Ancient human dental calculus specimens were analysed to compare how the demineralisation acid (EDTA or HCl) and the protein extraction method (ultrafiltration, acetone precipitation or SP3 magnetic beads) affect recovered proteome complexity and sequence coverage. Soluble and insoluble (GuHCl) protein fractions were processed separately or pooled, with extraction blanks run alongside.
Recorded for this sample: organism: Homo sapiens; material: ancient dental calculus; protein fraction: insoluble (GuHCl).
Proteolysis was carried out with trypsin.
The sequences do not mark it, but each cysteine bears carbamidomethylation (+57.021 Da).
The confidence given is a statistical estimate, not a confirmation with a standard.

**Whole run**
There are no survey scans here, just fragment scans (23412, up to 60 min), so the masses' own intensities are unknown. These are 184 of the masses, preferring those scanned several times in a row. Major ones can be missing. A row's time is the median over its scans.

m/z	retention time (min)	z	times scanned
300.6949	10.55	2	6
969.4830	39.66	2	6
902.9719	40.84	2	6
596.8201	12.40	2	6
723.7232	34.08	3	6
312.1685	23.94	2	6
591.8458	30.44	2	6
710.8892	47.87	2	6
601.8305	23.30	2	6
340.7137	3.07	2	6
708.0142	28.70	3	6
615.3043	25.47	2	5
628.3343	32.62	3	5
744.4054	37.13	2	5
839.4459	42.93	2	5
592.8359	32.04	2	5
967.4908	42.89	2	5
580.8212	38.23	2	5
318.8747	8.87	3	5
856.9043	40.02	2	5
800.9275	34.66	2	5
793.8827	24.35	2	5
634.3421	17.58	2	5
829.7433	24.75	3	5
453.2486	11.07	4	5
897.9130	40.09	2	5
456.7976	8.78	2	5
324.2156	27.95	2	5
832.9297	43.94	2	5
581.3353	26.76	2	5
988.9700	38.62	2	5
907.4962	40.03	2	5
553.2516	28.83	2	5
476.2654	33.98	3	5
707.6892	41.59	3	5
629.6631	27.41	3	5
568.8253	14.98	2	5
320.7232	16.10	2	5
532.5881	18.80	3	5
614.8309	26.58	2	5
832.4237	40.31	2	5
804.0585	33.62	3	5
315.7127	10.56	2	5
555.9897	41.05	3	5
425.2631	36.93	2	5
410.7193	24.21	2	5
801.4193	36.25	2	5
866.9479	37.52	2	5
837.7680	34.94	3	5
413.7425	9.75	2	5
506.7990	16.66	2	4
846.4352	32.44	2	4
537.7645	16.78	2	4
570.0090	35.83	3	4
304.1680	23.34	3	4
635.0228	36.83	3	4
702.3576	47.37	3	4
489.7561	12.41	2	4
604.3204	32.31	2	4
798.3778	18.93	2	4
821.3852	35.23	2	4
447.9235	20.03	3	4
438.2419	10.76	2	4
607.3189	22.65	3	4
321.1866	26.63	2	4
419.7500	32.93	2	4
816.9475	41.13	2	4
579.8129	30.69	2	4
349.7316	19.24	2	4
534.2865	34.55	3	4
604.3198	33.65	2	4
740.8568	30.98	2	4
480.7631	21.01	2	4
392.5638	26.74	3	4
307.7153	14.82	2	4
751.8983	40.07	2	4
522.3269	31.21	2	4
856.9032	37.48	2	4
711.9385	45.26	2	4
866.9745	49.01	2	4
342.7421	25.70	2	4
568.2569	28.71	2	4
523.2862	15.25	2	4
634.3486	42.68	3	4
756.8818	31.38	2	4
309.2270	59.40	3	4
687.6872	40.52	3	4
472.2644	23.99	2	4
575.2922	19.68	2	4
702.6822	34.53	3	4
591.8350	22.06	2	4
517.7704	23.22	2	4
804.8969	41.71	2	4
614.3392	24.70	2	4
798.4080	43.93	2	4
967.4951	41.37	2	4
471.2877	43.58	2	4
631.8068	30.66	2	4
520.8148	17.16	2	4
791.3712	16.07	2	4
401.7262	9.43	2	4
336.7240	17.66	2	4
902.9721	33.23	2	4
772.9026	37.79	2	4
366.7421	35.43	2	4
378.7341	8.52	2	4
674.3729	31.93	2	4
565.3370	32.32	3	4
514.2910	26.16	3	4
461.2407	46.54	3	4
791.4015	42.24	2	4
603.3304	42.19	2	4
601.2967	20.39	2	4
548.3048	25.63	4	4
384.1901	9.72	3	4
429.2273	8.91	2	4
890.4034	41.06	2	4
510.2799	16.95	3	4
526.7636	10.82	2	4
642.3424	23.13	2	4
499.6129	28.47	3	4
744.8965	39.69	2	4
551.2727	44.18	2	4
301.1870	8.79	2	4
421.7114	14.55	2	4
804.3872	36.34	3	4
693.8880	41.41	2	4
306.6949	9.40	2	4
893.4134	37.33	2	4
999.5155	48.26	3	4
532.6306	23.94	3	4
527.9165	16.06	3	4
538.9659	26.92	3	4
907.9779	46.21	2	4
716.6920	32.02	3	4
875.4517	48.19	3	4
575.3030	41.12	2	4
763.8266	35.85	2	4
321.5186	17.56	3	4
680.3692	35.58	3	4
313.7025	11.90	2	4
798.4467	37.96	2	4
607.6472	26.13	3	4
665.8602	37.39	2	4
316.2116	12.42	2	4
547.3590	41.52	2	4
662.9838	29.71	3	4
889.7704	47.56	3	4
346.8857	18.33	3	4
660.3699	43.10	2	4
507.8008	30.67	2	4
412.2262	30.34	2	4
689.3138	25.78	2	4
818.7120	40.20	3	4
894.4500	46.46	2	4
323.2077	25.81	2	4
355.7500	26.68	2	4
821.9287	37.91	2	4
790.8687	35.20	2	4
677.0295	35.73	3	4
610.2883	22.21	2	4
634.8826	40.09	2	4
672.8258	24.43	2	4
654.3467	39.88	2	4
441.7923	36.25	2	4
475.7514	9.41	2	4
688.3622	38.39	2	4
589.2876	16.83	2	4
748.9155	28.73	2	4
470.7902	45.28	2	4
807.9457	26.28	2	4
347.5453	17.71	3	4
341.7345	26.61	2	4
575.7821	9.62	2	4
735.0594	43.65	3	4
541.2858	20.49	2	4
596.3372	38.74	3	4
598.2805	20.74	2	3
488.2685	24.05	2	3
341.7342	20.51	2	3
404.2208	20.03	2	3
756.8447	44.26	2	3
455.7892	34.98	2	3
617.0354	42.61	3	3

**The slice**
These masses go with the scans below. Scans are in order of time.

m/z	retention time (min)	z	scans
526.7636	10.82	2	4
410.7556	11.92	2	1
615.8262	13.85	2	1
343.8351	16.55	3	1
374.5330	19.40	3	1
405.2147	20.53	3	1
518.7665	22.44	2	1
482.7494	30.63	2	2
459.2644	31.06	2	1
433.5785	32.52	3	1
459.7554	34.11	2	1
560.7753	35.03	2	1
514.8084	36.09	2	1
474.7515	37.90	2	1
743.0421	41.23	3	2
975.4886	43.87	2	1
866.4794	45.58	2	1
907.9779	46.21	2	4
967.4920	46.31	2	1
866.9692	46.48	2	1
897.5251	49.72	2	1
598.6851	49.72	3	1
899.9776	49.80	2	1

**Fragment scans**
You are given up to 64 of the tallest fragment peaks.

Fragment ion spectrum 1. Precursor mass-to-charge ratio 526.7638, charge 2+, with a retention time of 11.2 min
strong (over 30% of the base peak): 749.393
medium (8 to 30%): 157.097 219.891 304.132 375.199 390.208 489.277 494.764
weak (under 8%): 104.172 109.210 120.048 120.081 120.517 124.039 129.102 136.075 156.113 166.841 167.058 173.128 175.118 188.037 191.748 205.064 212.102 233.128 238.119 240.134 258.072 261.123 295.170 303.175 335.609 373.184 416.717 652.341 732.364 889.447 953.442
Annotated peaks: 129.102: a(2)+ | 136.075: Y immonium | 157.097: b(2)+ | 175.118: y(1)+ | 205.064: int(GM(+15.99)) | 233.128: int(PY-CO) | 240.134: b(3)-CH4SO+ | 261.123: int(PY) | 303.175: y(2)+ | 304.132: b(3)+ | 373.184: y(3)-NH3+ | 375.199: y(6)++ | 390.208: y(3)+ | 489.277: y(4)+ | 494.764: prec-CH4SO++ | 652.341: y(5)+ | 732.364: y(6)-NH3+ | 749.393: y(6)+ | 889.447: y(8)-CH4SO+ | 953.442: y(8)+
Ranking:
1. VGM(+15.99)PYVSQR | almost certain

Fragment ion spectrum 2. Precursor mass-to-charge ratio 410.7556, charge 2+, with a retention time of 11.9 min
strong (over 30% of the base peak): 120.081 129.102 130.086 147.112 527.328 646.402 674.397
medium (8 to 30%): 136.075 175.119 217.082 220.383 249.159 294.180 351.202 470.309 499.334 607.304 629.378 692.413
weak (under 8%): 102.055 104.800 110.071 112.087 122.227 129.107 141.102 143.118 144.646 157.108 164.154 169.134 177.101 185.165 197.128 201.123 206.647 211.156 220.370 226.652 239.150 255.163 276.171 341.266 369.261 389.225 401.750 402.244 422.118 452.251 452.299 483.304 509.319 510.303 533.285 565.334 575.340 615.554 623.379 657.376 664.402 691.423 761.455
Annotated peaks: 112.087: R-NH3 immonium | 120.081: F immonium | 129.102: y(1)-H2O+ | 130.086: y(1)-NH3+ | 147.112: y(1)+ | 226.652: b(4)-H2O++ | 239.150: b(2)-NH3+ | 255.163: b(5)-H2O++ | 276.171: y(2)-H2O+ | 294.180: y(2)+ | 341.266: a(3)+ | 351.202: y(3)+ | 369.261: b(3)+ | 401.750: prec-H2O++ | 402.244: prec-NH3++ | 452.251: y(4)+ | 452.299: b(4)-H2O+ | 470.309: b(4)+ | 499.334: a(5)+ | 509.319: b(5)-H2O+ | 510.303: b(5)-NH3+ | 527.328: b(5)+ | 565.334: y(5)+ | 646.402: a(6)+ | 657.376: b(6)-NH3+ | 664.402: y(6)+ | 674.397: b(6)+
Ranking:
1. RVLTGFK | almost certain

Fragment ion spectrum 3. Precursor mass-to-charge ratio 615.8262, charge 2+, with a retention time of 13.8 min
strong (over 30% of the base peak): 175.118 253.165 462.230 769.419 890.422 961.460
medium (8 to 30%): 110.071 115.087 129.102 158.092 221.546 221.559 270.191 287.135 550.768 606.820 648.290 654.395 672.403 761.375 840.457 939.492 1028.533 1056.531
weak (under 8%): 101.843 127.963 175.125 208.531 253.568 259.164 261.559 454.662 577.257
Annotated peaks: 158.092: y(1)-NH3+ | 175.118: y(1)+ | 253.165: b(2)-NH3+ | 270.191: b(2)+ | 287.135: y(2)-NH3+ | 462.230: y(4)+ | 550.768: y(10)-NH3++ | 577.257: y(5)+ | 606.820: prec-H2O++ | 648.290: y(6)+ | 654.395: b(6)+ | 761.375: y(7)+ | 769.419: b(7)+ | 840.457: b(8)+ | 890.422: y(8)+ | 961.460: y(9)+ | 1028.533: a(10)+ | 1056.531: b(10)+
Ranking:
1. LRAELADASER | almost certain

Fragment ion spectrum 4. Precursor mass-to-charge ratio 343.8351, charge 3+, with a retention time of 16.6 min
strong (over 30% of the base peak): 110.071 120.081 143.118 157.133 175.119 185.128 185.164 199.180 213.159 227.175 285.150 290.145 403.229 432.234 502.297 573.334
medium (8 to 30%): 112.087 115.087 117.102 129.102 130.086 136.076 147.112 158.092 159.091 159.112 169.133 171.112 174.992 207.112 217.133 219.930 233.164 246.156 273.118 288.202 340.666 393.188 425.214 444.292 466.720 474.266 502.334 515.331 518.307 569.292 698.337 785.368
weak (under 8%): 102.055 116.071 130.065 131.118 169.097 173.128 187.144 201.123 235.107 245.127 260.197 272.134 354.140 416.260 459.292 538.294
Annotated peaks: 102.055: E immonium | 110.071: H immonium | 112.087: R-NH3 immonium | 120.081: F immonium | 158.092: y(1)-NH3+ | 159.091: W immonium | 175.119: y(1)+ | 217.133: a(2)+ | 245.127: b(2)+ | 246.156: y(2)+ | 285.150: y(4)++ | 340.666: y(5)-H2O++ | 354.140: int(SEH) | 393.188: y(6)++ | 432.234: y(3)+ | 466.720: y(7)++ | 569.292: y(4)+ | 698.337: y(5)+ | 785.368: y(6)+
Ranking:
1. PFSEHWAR | almost certain

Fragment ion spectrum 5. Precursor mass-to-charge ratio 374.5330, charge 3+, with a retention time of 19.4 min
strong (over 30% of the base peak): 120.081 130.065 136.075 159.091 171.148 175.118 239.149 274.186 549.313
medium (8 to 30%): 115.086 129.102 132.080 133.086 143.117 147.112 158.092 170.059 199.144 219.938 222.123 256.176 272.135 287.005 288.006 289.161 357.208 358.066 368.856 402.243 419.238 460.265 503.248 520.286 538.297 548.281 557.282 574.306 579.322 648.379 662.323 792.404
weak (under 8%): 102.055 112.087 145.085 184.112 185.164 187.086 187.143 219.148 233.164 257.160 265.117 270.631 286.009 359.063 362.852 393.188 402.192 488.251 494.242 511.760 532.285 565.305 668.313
Annotated peaks: 102.055: E immonium | 112.087: R-NH3 immonium | 120.081: b(2)-NH3++ | 136.075: Y immonium | 158.092: y(1)-NH3+ | 159.091: W immonium | 175.118: y(1)+ | 222.123: y(3)-NH3++ | 239.149: b(2)-NH3+ | 256.176: b(2)+ | 257.160: y(2)-NH3+ | 274.186: y(2)+ | 368.856: prec-NH3+++ | 419.238: b(3)+ | 460.265: y(3)+ | 503.248: y(7)-NH3++ | 511.760: y(7)++ | 520.286: a(4)+ | 548.281: b(4)+ | 557.282: y(4)-NH3+ | 574.306: y(4)+ | 662.323: b(5)+
Ranking:
1. VRYENWVR | almost certain

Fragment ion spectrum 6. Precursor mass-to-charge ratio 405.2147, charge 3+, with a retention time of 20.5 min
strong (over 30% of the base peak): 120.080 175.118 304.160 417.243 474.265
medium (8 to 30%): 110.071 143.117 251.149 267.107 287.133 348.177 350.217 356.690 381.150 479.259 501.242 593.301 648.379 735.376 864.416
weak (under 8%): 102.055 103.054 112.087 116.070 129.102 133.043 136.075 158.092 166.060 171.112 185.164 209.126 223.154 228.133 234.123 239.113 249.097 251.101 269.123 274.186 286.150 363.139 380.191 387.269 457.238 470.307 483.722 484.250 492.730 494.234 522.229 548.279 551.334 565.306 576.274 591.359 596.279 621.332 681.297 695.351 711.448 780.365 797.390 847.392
Annotated peaks: 102.055: E immonium | 110.071: H immonium | 112.087: R-NH3 immonium | 120.080: F immonium | 143.117: int(GI-CO) | 158.092: y(1)-NH3+ | 171.112: int(GI) | 175.118: y(1)+ | 185.164: a(2)+ | 209.126: y(3)++ | 223.154: int(LH-CO) | 239.113: int(HE-CO) | 249.097: int(HE-H2O) | 251.149: int(LH) | 267.107: int(HE) | 286.150: y(2)-H2O+ | 287.133: y(2)-NH3+ | 304.160: y(2)+ | 350.217: b(3)+ | 363.139: int(HEN-H2O) | 380.191: int(LHE) | 381.150: int(HEN) | 417.243: y(3)+ | 457.238: y(4)-NH3+ | 474.265: y(4)+ | 479.259: b(4)+ | 492.730: y(8)-NH3++ | 494.234: int(LHEN) | 501.242: y(8)++ | 565.306: a(5)+ | 576.274: b(5)-NH3+ | 593.301: b(5)+ | 621.332: y(5)+ | 735.376: y(6)+ | 780.365: b(7)-NH3+ | 797.390: b(7)+ | 847.392: y(7)-NH3+ | 864.416: y(7)+
Ranking:
1. VLHENFGIER | almost certain

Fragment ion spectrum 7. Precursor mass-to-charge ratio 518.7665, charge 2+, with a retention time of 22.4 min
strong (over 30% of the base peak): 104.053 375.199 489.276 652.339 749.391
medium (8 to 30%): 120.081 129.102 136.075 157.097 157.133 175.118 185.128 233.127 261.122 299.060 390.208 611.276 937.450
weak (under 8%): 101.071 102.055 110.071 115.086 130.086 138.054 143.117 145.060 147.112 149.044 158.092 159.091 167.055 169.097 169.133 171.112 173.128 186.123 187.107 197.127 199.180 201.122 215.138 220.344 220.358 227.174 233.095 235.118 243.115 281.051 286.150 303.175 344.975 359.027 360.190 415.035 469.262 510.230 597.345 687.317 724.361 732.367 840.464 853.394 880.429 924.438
Relative to scan 1, the neutral mass is about 15.99 Da lighter. Recurring here: scan 1's b(2)+, y(1)+, y(2)+, y(3)+, y(4)+, y(5)+, y(6)+ and y(6)++. Shifted by that mass: scan 1's y(8)+ to 937.450.
Annotated peaks: 101.071: Q immonium | 104.053: M immonium | 129.102: a(2)+ | 136.075: Y immonium | 157.097: b(2)+ | 158.092: y(1)-NH3+ | 169.097: int(VS-H2O) | 175.118: y(1)+ | 187.107: int(VS) | 233.127: int(PY-CO) | 261.122: int(PY) | 286.150: y(2)-NH3+ | 303.175: y(2)+ | 360.190: int(PYV) | 375.199: y(6)++ | 390.208: y(3)+ | 489.276: y(4)+ | 652.339: y(5)+ | 732.367: y(6)-NH3+ | 749.391: y(6)+ | 880.429: y(7)+ | 937.450: y(8)+
Ranking:
1. VGMPYVSQR | almost certain

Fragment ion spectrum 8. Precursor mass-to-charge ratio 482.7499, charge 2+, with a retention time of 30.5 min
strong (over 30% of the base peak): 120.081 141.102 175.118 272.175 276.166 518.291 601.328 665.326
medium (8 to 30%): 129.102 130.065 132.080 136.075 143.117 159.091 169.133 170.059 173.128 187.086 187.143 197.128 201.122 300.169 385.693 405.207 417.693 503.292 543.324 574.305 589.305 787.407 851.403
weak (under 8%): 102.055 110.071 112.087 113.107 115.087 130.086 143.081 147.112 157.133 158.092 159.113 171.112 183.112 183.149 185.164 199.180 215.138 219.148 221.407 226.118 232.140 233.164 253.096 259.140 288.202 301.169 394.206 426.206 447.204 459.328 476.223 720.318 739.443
Annotated peaks: 112.087: R-NH3 immonium | 158.092: y(1)-NH3+ | 159.091: W immonium | 175.118: y(1)+ | 259.140: y(2)-NH3+ | 272.175: a(2)+ | 276.166: y(2)+ | 300.169: b(2)+ | 394.206: y(6)-CH4SO++ | 405.207: y(3)+ | 417.693: y(6)-NH3++ | 426.206: y(6)++ | 447.204: b(3)+ | 518.291: y(4)+ | 601.328: y(5)-CH4SO+ | 665.326: y(5)+ | 787.407: y(6)-CH4SO+ | 851.403: y(6)+
Ranking:
1. LWM(+15.99)LQ(+0.98)TR | almost certain

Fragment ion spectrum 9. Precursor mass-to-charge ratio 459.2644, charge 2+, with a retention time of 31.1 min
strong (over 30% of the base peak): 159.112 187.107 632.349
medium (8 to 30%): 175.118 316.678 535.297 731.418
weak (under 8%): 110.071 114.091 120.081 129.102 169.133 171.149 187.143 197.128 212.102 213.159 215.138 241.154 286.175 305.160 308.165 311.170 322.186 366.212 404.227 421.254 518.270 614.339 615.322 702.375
Annotated peaks: 120.081: F immonium | 159.112: a(2)+ | 169.133: int(VP-CO) | 175.118: y(1)+ | 187.107: b(2)+ | 197.128: int(VP) | 212.102: int(PN) | 286.175: b(3)+ | 305.160: y(2)-NH3+ | 308.165: y(5)-NH3++ | 311.170: int(VPN) | 316.678: y(5)++ | 322.186: y(2)+ | 366.212: y(6)++ | 404.227: y(3)-NH3+ | 421.254: y(3)+ | 518.270: y(4)-NH3+ | 535.297: y(4)+ | 615.322: y(5)-NH3+ | 632.349: y(5)+ | 731.418: y(6)+
Ranking:
1. SVVPNVFR | almost certain

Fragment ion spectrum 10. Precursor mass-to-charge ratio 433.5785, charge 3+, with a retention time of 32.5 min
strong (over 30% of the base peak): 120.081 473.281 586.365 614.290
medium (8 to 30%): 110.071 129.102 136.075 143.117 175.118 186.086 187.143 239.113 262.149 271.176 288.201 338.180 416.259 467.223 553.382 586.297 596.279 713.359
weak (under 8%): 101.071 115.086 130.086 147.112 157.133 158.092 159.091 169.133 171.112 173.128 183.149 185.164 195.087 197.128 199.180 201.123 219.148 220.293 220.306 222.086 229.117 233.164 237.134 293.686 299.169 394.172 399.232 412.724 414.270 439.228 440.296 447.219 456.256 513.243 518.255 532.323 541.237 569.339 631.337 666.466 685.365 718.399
Annotated peaks: 101.071: Q immonium | 110.071: H immonium | 120.081: F immonium | 143.117: int(LG-CO) | 158.092: y(1)-NH3+ | 171.112: int(LG) | 175.118: y(1)+ | 186.086: int(GQ) | 201.123: int(VE-CO) | 229.117: int(VE) | 237.134: int(HV) | 239.113: b(2)+ | 271.176: y(2)-NH3+ | 288.201: y(2)+ | 293.686: y(5)++ | 299.169: int(LGQ) | 338.180: b(3)+ | 399.232: y(3)-NH3+ | 416.259: y(3)+ | 439.228: a(4)+ | 456.256: y(4)-NH3+ | 467.223: b(4)+ | 473.281: y(4)+ | 513.243: int(HVEF) | 569.339: y(5)-NH3+ | 586.297: a(5)+ | 586.365: y(5)+ | 596.279: b(5)-H2O+ | 614.290: b(5)+ | 685.365: a(6)+ | 713.359: b(6)+
Ranking:
1. THVEFVLGQIR | almost certain

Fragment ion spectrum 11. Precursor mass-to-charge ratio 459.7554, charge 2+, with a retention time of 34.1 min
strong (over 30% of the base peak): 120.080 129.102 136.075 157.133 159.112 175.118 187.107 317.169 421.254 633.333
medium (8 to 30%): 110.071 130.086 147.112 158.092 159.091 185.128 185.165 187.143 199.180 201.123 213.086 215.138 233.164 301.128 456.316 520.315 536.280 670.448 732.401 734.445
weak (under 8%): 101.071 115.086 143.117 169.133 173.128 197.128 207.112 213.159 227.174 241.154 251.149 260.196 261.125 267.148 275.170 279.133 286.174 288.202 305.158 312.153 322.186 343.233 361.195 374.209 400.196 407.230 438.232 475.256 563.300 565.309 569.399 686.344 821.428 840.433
Relative to scan 9, this peptide measures about 0.98 Da heavier. Shared peaks include scan 9's b(2)+, b(3)+, y(1)+, y(2)+ and y(3)+. Moved by the same mass, divided by the ion's charge: scan 9's y(4)+ to 536.280, y(5)+ to 633.333, y(5)++ to 317.169, y(6)+ to 732.401.
Annotated peaks: 120.080: F immonium | 158.092: y(1)-NH3+ | 159.112: a(2)+ | 169.133: int(VP-CO) | 175.118: y(1)+ | 187.107: b(2)+ | 197.128: int(VP) | 213.086: int(PN(+0.98)) | 286.174: b(3)+ | 305.158: y(2)-NH3+ | 312.153: int(VPN(+0.98)) | 317.169: y(5)++ | 322.186: y(2)+ | 421.254: y(3)+ | 536.280: y(4)+ | 633.333: y(5)+ | 732.401: y(6)+
Ranking:
1. SVVPN(+0.98)VFR | almost certain

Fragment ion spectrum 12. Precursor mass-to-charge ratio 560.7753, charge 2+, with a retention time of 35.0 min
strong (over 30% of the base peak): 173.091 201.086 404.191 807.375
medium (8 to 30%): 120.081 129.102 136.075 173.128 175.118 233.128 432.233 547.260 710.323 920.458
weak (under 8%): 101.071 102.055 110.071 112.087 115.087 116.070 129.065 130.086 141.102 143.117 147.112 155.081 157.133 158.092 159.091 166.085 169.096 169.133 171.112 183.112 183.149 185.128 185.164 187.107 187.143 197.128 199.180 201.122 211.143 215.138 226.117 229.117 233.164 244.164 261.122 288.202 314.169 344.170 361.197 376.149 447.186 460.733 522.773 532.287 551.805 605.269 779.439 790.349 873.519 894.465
Annotated peaks: 102.055: E immonium | 112.087: R-NH3 immonium | 136.075: Y immonium | 158.092: y(1)-NH3+ | 159.091: W immonium | 173.091: a(2)+ | 175.118: y(1)+ | 183.149: int(LP-CO) | 201.086: b(2)+ | 211.143: int(LP) | 233.128: int(PY-CO) | 261.122: int(PY) | 314.169: b(3)+ | 344.170: y(2)-NH3+ | 361.197: y(2)+ | 376.149: int(PYD) | 404.191: y(6)++ | 432.233: y(3)+ | 447.186: int(PYDA) | 460.733: y(7)++ | 547.260: y(4)+ | 710.323: y(5)+ | 790.349: y(6)-NH3+ | 807.375: y(6)+ | 920.458: y(7)+
Ranking:
1. AELPYDAWR | almost certain

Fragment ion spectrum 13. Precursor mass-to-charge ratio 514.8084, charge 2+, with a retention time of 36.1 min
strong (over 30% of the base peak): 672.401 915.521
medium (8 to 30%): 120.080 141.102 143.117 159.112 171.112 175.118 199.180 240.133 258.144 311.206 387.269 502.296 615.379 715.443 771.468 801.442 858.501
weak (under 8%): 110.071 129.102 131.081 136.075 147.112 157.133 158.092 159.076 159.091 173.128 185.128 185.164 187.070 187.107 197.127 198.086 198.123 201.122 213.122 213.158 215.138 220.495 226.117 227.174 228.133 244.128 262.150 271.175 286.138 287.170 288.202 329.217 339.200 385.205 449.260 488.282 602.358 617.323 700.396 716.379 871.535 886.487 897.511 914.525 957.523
Annotated peaks: 143.117: a(2)+ | 158.092: y(1)-NH3+ | 159.112: int(SV-CO) | 171.112: b(2)+ | 175.118: y(1)+ | 185.164: int(VL-CO) | 187.107: int(SV) | 213.158: int(VL) | 226.117: int(GSV-H2O) | 240.133: b(3)-H2O+ | 244.128: int(GSV) | 258.144: b(3)+ | 271.175: y(2)-NH3+ | 286.138: int(GLD) | 288.202: y(2)+ | 339.200: b(4)-H2O+ | 385.205: int(VGLD) | 387.269: y(3)+ | 449.260: y(9)-H2O++ | 502.296: y(4)+ | 615.379: y(5)+ | 672.401: y(6)+ | 771.468: y(7)+ | 858.501: y(8)+ | 897.511: y(9)-H2O+ | 915.521: y(9)+
Ranking:
1. LGSVGLDVLR | almost certain

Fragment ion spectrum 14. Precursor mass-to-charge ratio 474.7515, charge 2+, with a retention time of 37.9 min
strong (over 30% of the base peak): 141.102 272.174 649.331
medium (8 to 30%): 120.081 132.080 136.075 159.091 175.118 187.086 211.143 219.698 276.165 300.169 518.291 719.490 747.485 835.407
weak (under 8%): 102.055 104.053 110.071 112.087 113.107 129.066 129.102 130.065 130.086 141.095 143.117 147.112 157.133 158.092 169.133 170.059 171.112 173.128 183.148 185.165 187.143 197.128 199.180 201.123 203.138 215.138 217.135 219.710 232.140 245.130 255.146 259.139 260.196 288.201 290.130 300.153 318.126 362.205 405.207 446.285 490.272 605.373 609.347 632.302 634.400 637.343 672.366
Relative to scan 8, the neutral mass is about 16.00 Da lighter. Shared peaks include that scan's b(2)+, y(1)+, y(2)+, y(3)+ and y(4)+. Shifted by that mass: that scan's y(5)+ to 649.331, y(6)+ to 835.407.
Annotated peaks: 104.053: M immonium | 112.087: R-NH3 immonium | 158.092: y(1)-NH3+ | 159.091: W immonium | 175.118: y(1)+ | 217.135: int(ML-CO) | 245.130: int(ML) | 259.139: y(2)-NH3+ | 272.174: a(2)+ | 276.165: y(2)+ | 290.130: int(WM-CO) | 300.169: b(2)+ | 318.126: int(WM) | 405.207: y(3)+ | 518.291: y(4)+ | 632.302: y(5)-NH3+ | 649.331: y(5)+ | 835.407: y(6)+
Ranking:
1. LWMLQ(+0.98)TR | almost certain

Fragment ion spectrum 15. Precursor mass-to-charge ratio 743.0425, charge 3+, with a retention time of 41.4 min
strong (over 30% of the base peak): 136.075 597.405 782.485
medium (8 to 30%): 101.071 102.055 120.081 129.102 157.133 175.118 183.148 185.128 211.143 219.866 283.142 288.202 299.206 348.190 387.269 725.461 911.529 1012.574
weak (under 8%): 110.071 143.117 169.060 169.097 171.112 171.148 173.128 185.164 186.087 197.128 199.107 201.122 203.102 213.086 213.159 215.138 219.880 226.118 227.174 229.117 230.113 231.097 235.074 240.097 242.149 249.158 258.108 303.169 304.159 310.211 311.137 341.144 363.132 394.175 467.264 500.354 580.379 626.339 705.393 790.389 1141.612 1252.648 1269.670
Annotated peaks: 101.071: Q immonium | 102.055: E immonium | 120.081: F immonium | 136.075: Y immonium | 157.133: a(2)+ | 175.118: y(1)+ | 183.148: int(PL-CO) | 185.128: b(2)+ | 185.164: int(LV-CO) | 186.087: int(GQ) | 203.102: int(ET-CO) | 211.143: int(PL) | 213.086: int(ET-H2O) | 213.159: int(LV) | 226.118: int(QP) | 230.113: int(TQ) | 231.097: int(ET) | 235.074: int(SM(+15.99)) | 240.097: int(QE-H2O) | 258.108: int(QE) | 283.142: int(YF-CO) | 288.202: y(2)+ | 299.206: y(5)++ | 310.211: int(PLV) | 311.137: int(YF) | 348.190: b(3)+ | 363.132: int(QSM(+15.99)) | 387.269: y(3)+ | 500.354: y(4)+ | 580.379: y(5)-NH3+ | 597.405: y(5)+ | 626.339: y(11)-H2O++ | 725.461: y(6)+ | 782.485: y(7)+ | 911.529: y(8)+ | 1012.574: y(9)+ | 1141.612: y(10)+ | 1252.648: y(11)-NH3+ | 1269.670: y(11)+
Ranking:
1. ALYFTQSM(+15.99)QETEGQPLVLR | almost certain

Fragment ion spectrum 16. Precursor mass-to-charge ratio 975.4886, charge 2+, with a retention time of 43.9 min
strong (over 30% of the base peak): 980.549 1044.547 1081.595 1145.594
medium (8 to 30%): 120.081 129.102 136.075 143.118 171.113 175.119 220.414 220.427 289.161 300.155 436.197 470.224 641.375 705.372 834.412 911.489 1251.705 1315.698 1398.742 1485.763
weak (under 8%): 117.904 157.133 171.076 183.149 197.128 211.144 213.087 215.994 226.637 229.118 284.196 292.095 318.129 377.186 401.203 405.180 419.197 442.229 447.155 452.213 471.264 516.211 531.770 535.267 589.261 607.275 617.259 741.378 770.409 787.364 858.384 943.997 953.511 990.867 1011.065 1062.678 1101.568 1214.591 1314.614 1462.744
Annotated peaks: 143.118: a(2)+ | 171.113: b(2)+ | 175.119: y(1)+ | 183.149: int(PL-CO) | 211.144: int(PL) | 229.118: int(VE) | 289.161: y(3)+ | 292.095: int(SM(+15.99)G) | 300.155: b(3)+ | 318.129: int(ETS) | 401.203: b(4)+ | 405.180: int(SM(+15.99)GL) | 419.197: int(M(+15.99)GLT) | 436.197: y(4)+ | 470.224: b(5)-H2O+ | 471.264: y(5)-CH4SO+ | 535.267: y(5)+ | 617.259: b(6)-H2O+ | 641.375: y(7)-CH4SO+ | 705.372: y(7)+ | 741.378: b(8)-CH4SO+ | 770.409: y(8)-CH4SO+ | 787.364: b(8)-H2O+ | 834.412: y(8)+ | 980.549: y(10)-CH4SO+ | 1044.547: y(10)+ | 1081.595: y(11)-CH4SO+ | 1145.594: y(11)+ | 1251.705: y(13)-CH4SO+ | 1315.698: y(13)+ | 1398.742: y(14)-CH4SO+ | 1462.744: y(14)+ | 1485.763: y(15)-CH4SO+
Ranking:
1. AVETSM(+15.99)GLTPLEGLVM(+15.99)GGR | almost certain

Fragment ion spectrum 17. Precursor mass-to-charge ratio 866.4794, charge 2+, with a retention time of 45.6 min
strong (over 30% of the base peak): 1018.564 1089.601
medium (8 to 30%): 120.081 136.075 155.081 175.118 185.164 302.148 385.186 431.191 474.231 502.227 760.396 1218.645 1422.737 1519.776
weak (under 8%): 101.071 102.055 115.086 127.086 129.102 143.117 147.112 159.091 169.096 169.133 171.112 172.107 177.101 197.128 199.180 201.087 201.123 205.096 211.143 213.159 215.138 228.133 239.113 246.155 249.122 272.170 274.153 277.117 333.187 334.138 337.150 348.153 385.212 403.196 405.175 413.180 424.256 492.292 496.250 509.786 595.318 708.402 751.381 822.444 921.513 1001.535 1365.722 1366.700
Annotated peaks: 102.055: E immonium | 120.081: F immonium | 127.086: int(PG-CO) | 136.075: Y immonium | 155.081: int(PG) | 169.096: int(AP) | 169.133: int(VP-CO) | 175.118: y(1)+ | 177.101: int(GF-CO) | 185.164: a(2)+ | 197.128: int(VP) | 201.087: int(EA) | 205.096: int(GF) | 213.159: b(2)+ | 228.133: int(NL) | 246.155: y(2)+ | 249.122: int(FE-CO) | 277.117: int(FE) | 302.148: int(PGF) | 333.187: y(3)+ | 334.138: int(GFE) | 348.153: int(FEA) | 405.175: int(GFEA) | 424.256: int(PVNL) | 431.191: int(PGFE) | 496.250: y(4)+ | 502.227: int(PGFEA) | 509.786: y(9)++ | 595.318: y(5)+ | 708.402: y(6)+ | 760.396: y(14)++ | 822.444: y(7)+ | 921.513: y(8)+ | 1001.535: y(9)-NH3+ | 1018.564: y(9)+ | 1089.601: y(10)+ | 1218.645: y(11)+ | 1365.722: y(12)+ | 1422.737: y(13)+ | 1519.776: y(14)+
Ranking:
1. LVPGFEAPVNLVYSAR | almost certain

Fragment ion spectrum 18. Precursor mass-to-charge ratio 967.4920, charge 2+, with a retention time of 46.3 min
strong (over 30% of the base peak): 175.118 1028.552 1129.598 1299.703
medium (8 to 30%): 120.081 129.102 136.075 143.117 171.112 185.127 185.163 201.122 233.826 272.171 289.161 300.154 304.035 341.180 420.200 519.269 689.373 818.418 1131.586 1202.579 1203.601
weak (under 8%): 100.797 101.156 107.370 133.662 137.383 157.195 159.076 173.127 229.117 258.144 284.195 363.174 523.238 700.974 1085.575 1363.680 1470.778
Against scan 16, this peptide measures about 15.99 Da lighter. Recurring here: that scan's b(2)+, b(3)+, y(1)+ and y(3)+. Moved by the same mass: that scan's y(4)+ to 420.200, y(5)+ to 519.269, y(7)+ to 689.373, y(8)+ to 818.418, y(10)+ to 1028.552.
Annotated peaks: 143.117: a(2)+ | 171.112: b(2)+ | 175.118: y(1)+ | 201.122: int(VE-CO) | 229.117: int(VE) | 289.161: y(3)+ | 300.154: b(3)+ | 420.200: y(4)+ | 519.269: y(5)+ | 689.373: y(7)+ | 818.418: y(8)+ | 1028.552: y(10)+ | 1129.598: y(11)+ | 1299.703: y(13)+
Ranking:
1. AVETSM(+15.99)GLTPLEGLVMGGR | almost certain

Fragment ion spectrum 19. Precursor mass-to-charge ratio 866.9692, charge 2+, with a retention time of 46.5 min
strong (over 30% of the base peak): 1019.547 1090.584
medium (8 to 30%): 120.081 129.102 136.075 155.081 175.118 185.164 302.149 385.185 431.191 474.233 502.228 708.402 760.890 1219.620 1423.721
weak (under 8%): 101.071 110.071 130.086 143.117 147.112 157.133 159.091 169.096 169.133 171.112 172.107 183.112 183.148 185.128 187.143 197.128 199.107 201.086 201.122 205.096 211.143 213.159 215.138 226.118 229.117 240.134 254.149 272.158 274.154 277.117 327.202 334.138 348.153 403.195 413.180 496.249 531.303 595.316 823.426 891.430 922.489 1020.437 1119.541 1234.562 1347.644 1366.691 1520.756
Against scan 17, the neutral mass is about 0.98 Da heavier. Recurring here: that scan's b(2)+, y(1)+, y(4)+, y(5)+ and y(6)+. Shifted by that mass: that scan's y(7)+ to 823.426, y(8)+ to 922.489, y(9)+ to 1019.547, y(10)+ to 1090.584, y(11)+ to 1219.620.
Annotated peaks: 120.081: F immonium | 136.075: Y immonium | 155.081: int(PG) | 169.096: int(AP) | 169.133: int(VP-CO) | 175.118: y(1)+ | 185.164: a(2)+ | 197.128: int(VP) | 201.086: int(EA) | 201.122: int(N(+0.98)L-CO) | 205.096: int(GF) | 213.159: b(2)+ | 229.117: int(N(+0.98)L) | 254.149: int(VPG) | 277.117: int(FE) | 302.149: int(PGF) | 334.138: int(GFE) | 348.153: int(FEA) | 431.191: int(PGFE) | 496.249: y(4)+ | 502.228: int(PGFEA) | 595.316: y(5)+ | 708.402: y(6)+ | 760.890: y(14)++ | 823.426: y(7)+ | 922.489: y(8)+ | 1019.547: y(9)+ | 1090.584: y(10)+ | 1219.620: y(11)+ | 1366.691: y(12)+ | 1423.721: y(13)+ | 1520.756: y(14)+
Ranking:
1. LVPGFEAPVN(+0.98)LVYSAR | almost certain

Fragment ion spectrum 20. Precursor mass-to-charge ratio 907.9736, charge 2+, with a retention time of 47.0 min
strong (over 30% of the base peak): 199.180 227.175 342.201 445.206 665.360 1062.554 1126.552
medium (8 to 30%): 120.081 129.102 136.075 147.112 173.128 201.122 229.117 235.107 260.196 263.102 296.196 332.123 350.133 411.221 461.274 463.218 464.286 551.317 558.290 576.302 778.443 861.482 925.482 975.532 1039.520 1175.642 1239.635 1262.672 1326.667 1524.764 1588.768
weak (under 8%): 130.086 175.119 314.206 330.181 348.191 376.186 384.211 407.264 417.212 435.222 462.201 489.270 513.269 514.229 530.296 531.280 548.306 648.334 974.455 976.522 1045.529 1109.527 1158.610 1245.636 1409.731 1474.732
Annotated peaks: 120.081: F immonium | 129.102: y(1)-H2O+ | 130.086: y(1)-NH3+ | 147.112: y(1)+ | 173.128: int(SL-CO) | 199.180: a(2)+ | 201.122: int(SL) | 227.175: b(2)+ | 229.117: int(ID) | 235.107: int(FS) | 260.196: y(2)+ | 263.102: int(DF) | 314.206: a(3)+ | 330.181: int(FSL-H2O) | 332.123: int(DFS-H2O) | 342.201: b(3)+ | 348.191: int(FSL) | 350.133: int(DFS) | 376.186: int(IDF) | 407.264: y(3)+ | 435.222: int(FSLS) | 461.274: a(4)+ | 462.201: int(LSNM(+15.99)) | 463.218: int(IDFS) | 464.286: y(4)+ | 489.270: b(4)+ | 548.306: a(5)+ | 551.317: y(5)+ | 558.290: b(5)-H2O+ | 576.302: b(5)+ | 648.334: y(6)-NH3+ | 665.360: y(6)+ | 778.443: y(7)+ | 861.482: y(8)-CH4SO+ | 925.482: y(8)+ | 1039.520: y(9)+ | 1062.554: y(10)-CH4SO+ | 1109.527: y(10)-NH3+ | 1126.552: y(10)+ | 1175.642: y(11)-CH4SO+ | 1239.635: y(11)+ | 1262.672: y(12)-CH4SO+ | 1326.667: y(12)+ | 1409.731: y(13)-CH4SO+ | 1524.764: y(14)-CH4SO+ | 1588.768: y(14)+
Ranking:
1. LIDFSLSNM(+15.99)INSGFLK | almost certain

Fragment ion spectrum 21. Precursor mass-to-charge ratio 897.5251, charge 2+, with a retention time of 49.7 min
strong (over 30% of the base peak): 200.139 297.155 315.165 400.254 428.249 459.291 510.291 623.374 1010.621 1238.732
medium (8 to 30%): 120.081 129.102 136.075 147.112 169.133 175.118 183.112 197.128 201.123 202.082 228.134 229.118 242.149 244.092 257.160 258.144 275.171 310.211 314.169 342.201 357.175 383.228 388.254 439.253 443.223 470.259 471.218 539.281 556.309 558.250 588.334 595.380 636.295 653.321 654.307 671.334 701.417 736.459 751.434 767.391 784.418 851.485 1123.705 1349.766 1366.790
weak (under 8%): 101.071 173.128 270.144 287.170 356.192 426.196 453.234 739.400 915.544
Annotated peaks: 101.071: Q immonium | 129.102: y(1)-H2O+ | 147.112: y(1)+ | 169.133: int(PV-CO) | 173.128: a(2)+ | 183.112: b(2)-H2O+ | 197.128: int(PV) | 200.139: int(NI-CO) | 201.123: b(2)+ | 202.082: int(SN) | 228.134: int(NI) | 229.118: int(DI) | 242.149: int(IQ) | 244.092: int(QD) | 257.160: y(2)-H2O+ | 258.144: y(2)-NH3+ | 275.171: y(2)+ | 287.170: a(3)+ | 297.155: b(3)-H2O+ | 310.211: int(LPV) | 314.169: int(LEA) | 315.165: b(3)+ | 342.201: int(DIL) | 356.192: int(NIQ) | 357.175: int(IQD) | 388.254: y(3)+ | 400.254: a(4)+ | 428.249: b(4)+ | 439.253: int(DILP) | 443.223: int(SNIQ) | 459.291: y(4)+ | 470.259: int(IQDI) | 471.218: int(NIQD) | 510.291: int(PVLEA) | 539.281: b(5)-NH3+ | 556.309: b(5)+ | 588.334: y(5)+ | 623.374: int(PVLEAI) | 653.321: b(6)-H2O+ | 654.307: b(6)-NH3+ | 671.334: b(6)+ | 701.417: y(6)+ | 767.391: b(7)-NH3+ | 784.418: b(7)+ | 1010.621: y(9)+ | 1123.705: y(10)+ | 1238.732: y(11)+ | 1349.766: y(12)-NH3+ | 1366.790: y(12)+
Ranking:
1. ISNIQDILPVLEAIQK | almost certain

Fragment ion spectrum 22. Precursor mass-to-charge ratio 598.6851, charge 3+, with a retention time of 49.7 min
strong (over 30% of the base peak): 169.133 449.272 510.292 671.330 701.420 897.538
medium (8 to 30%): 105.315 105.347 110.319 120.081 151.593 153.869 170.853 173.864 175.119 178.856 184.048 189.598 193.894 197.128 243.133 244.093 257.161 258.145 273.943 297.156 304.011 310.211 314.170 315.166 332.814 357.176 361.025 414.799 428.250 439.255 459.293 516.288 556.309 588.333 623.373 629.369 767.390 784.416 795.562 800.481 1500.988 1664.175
Same neutral mass as scan 21, at another charge and at about the same time. The peaks in common include that scan's b(3)+, b(4)+, b(5)+, b(6)+, b(7)+, y(4)+, y(5)+ and y(6)+.
Annotated peaks: 169.133: int(PV-CO) | 197.128: int(PV) | 243.133: int(LE) | 244.093: int(QD) | 257.161: y(2)-H2O+ | 258.145: y(2)-NH3+ | 297.156: b(3)-H2O+ | 310.211: int(LPV) | 314.170: int(LEA) | 315.166: b(3)+ | 357.176: int(IQD) | 428.250: b(4)+ | 439.255: int(DILP) | 449.272: y(8)++ | 459.293: y(4)+ | 510.292: int(PVLEA) | 556.309: b(5)+ | 588.333: y(5)+ | 623.373: int(PVLEAI) | 671.330: b(6)+ | 701.420: y(6)+ | 767.390: b(7)-NH3+ | 784.416: b(7)+ | 800.481: y(7)+ | 897.538: y(8)+
Ranking:
1. ISNIQDILPVLEAIQK | almost certain

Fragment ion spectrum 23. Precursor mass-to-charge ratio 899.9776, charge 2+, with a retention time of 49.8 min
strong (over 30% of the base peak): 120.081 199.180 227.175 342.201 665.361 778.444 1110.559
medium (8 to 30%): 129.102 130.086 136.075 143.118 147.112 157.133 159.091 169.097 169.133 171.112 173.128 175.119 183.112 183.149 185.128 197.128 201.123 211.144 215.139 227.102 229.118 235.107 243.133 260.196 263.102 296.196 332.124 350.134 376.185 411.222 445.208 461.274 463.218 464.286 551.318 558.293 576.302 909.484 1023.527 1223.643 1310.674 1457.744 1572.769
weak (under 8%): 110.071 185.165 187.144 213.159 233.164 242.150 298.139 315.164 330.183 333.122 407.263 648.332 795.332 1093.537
Relative to scan 20, the neutral mass is about 15.99 Da lighter. Recurring here: scan 20's b(5)+, y(1)+, y(2)+, y(3)+, y(4)+, y(5)+, y(6)+ and y(7)+. Moved by the same mass: that scan's y(8)+ to 909.484, y(9)+ to 1023.527, y(10)+ to 1110.559, y(11)+ to 1223.643, y(12)+ to 1310.674.
Annotated peaks: 120.081: F immonium | 129.102: y(1)-H2O+ | 130.086: y(1)-NH3+ | 147.112: y(1)+ | 173.128: int(SL-CO) | 183.112: int(SL-H2O) | 199.180: a(2)+ | 201.123: int(SL) | 227.175: b(2)+ | 229.118: int(ID) | 235.107: int(FS) | 260.196: y(2)+ | 263.102: int(DF) | 315.164: int(LSN) | 332.124: int(DFS-H2O) | 333.122: int(SNM) | 342.201: b(3)+ | 350.134: int(DFS) | 376.185: int(IDF) | 407.263: y(3)+ | 463.218: int(IDFS) | 464.286: y(4)+ | 551.318: y(5)+ | 558.293: b(5)-H2O+ | 576.302: b(5)+ | 648.332: y(6)-NH3+ | 665.361: y(6)+ | 778.444: y(7)+ | 909.484: y(8)+ | 1023.527: y(9)+ | 1093.537: y(10)-NH3+ | 1110.559: y(10)+ | 1223.643: y(11)+ | 1310.674: y(12)+ | 1457.744: y(13)+ | 1572.769: y(14)+
Ranking:
1. LIDFSLSNMINSGFLK | almost certain

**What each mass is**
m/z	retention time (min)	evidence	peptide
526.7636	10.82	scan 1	VGM(+15.99)PYVSQR
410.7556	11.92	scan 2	RVLTGFK
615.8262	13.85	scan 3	LRAELADASER
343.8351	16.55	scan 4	PFSEHWAR
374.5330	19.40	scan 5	VRYENWVR
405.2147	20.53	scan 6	VLHENFGIER
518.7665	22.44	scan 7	VGMPYVSQR
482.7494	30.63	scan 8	LWM(+15.99)LQ(+0.98)TR
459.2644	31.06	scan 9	SVVPNVFR
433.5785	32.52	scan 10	THVEFVLGQIR
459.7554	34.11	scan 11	SVVPN(+0.98)VFR
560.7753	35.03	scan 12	AELPYDAWR
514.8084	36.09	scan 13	LGSVGLDVLR
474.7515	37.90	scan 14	LWMLQ(+0.98)TR
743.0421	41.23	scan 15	ALYFTQSM(+15.99)QETEGQPLVLR
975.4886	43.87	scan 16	AVETSM(+15.99)GLTPLEGLVM(+15.99)GGR
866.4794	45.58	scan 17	LVPGFEAPVNLVYSAR
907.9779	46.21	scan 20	LIDFSLSNM(+15.99)INSGFLK
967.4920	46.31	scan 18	AVETSM(+15.99)GLTPLEGLVMGGR
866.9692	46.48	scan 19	LVPGFEAPVN(+0.98)LVYSAR
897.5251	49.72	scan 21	ISNIQDILPVLEAIQK
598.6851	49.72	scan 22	ISNIQDILPVLEAIQK
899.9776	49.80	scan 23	LIDFSLSNMINSGFLK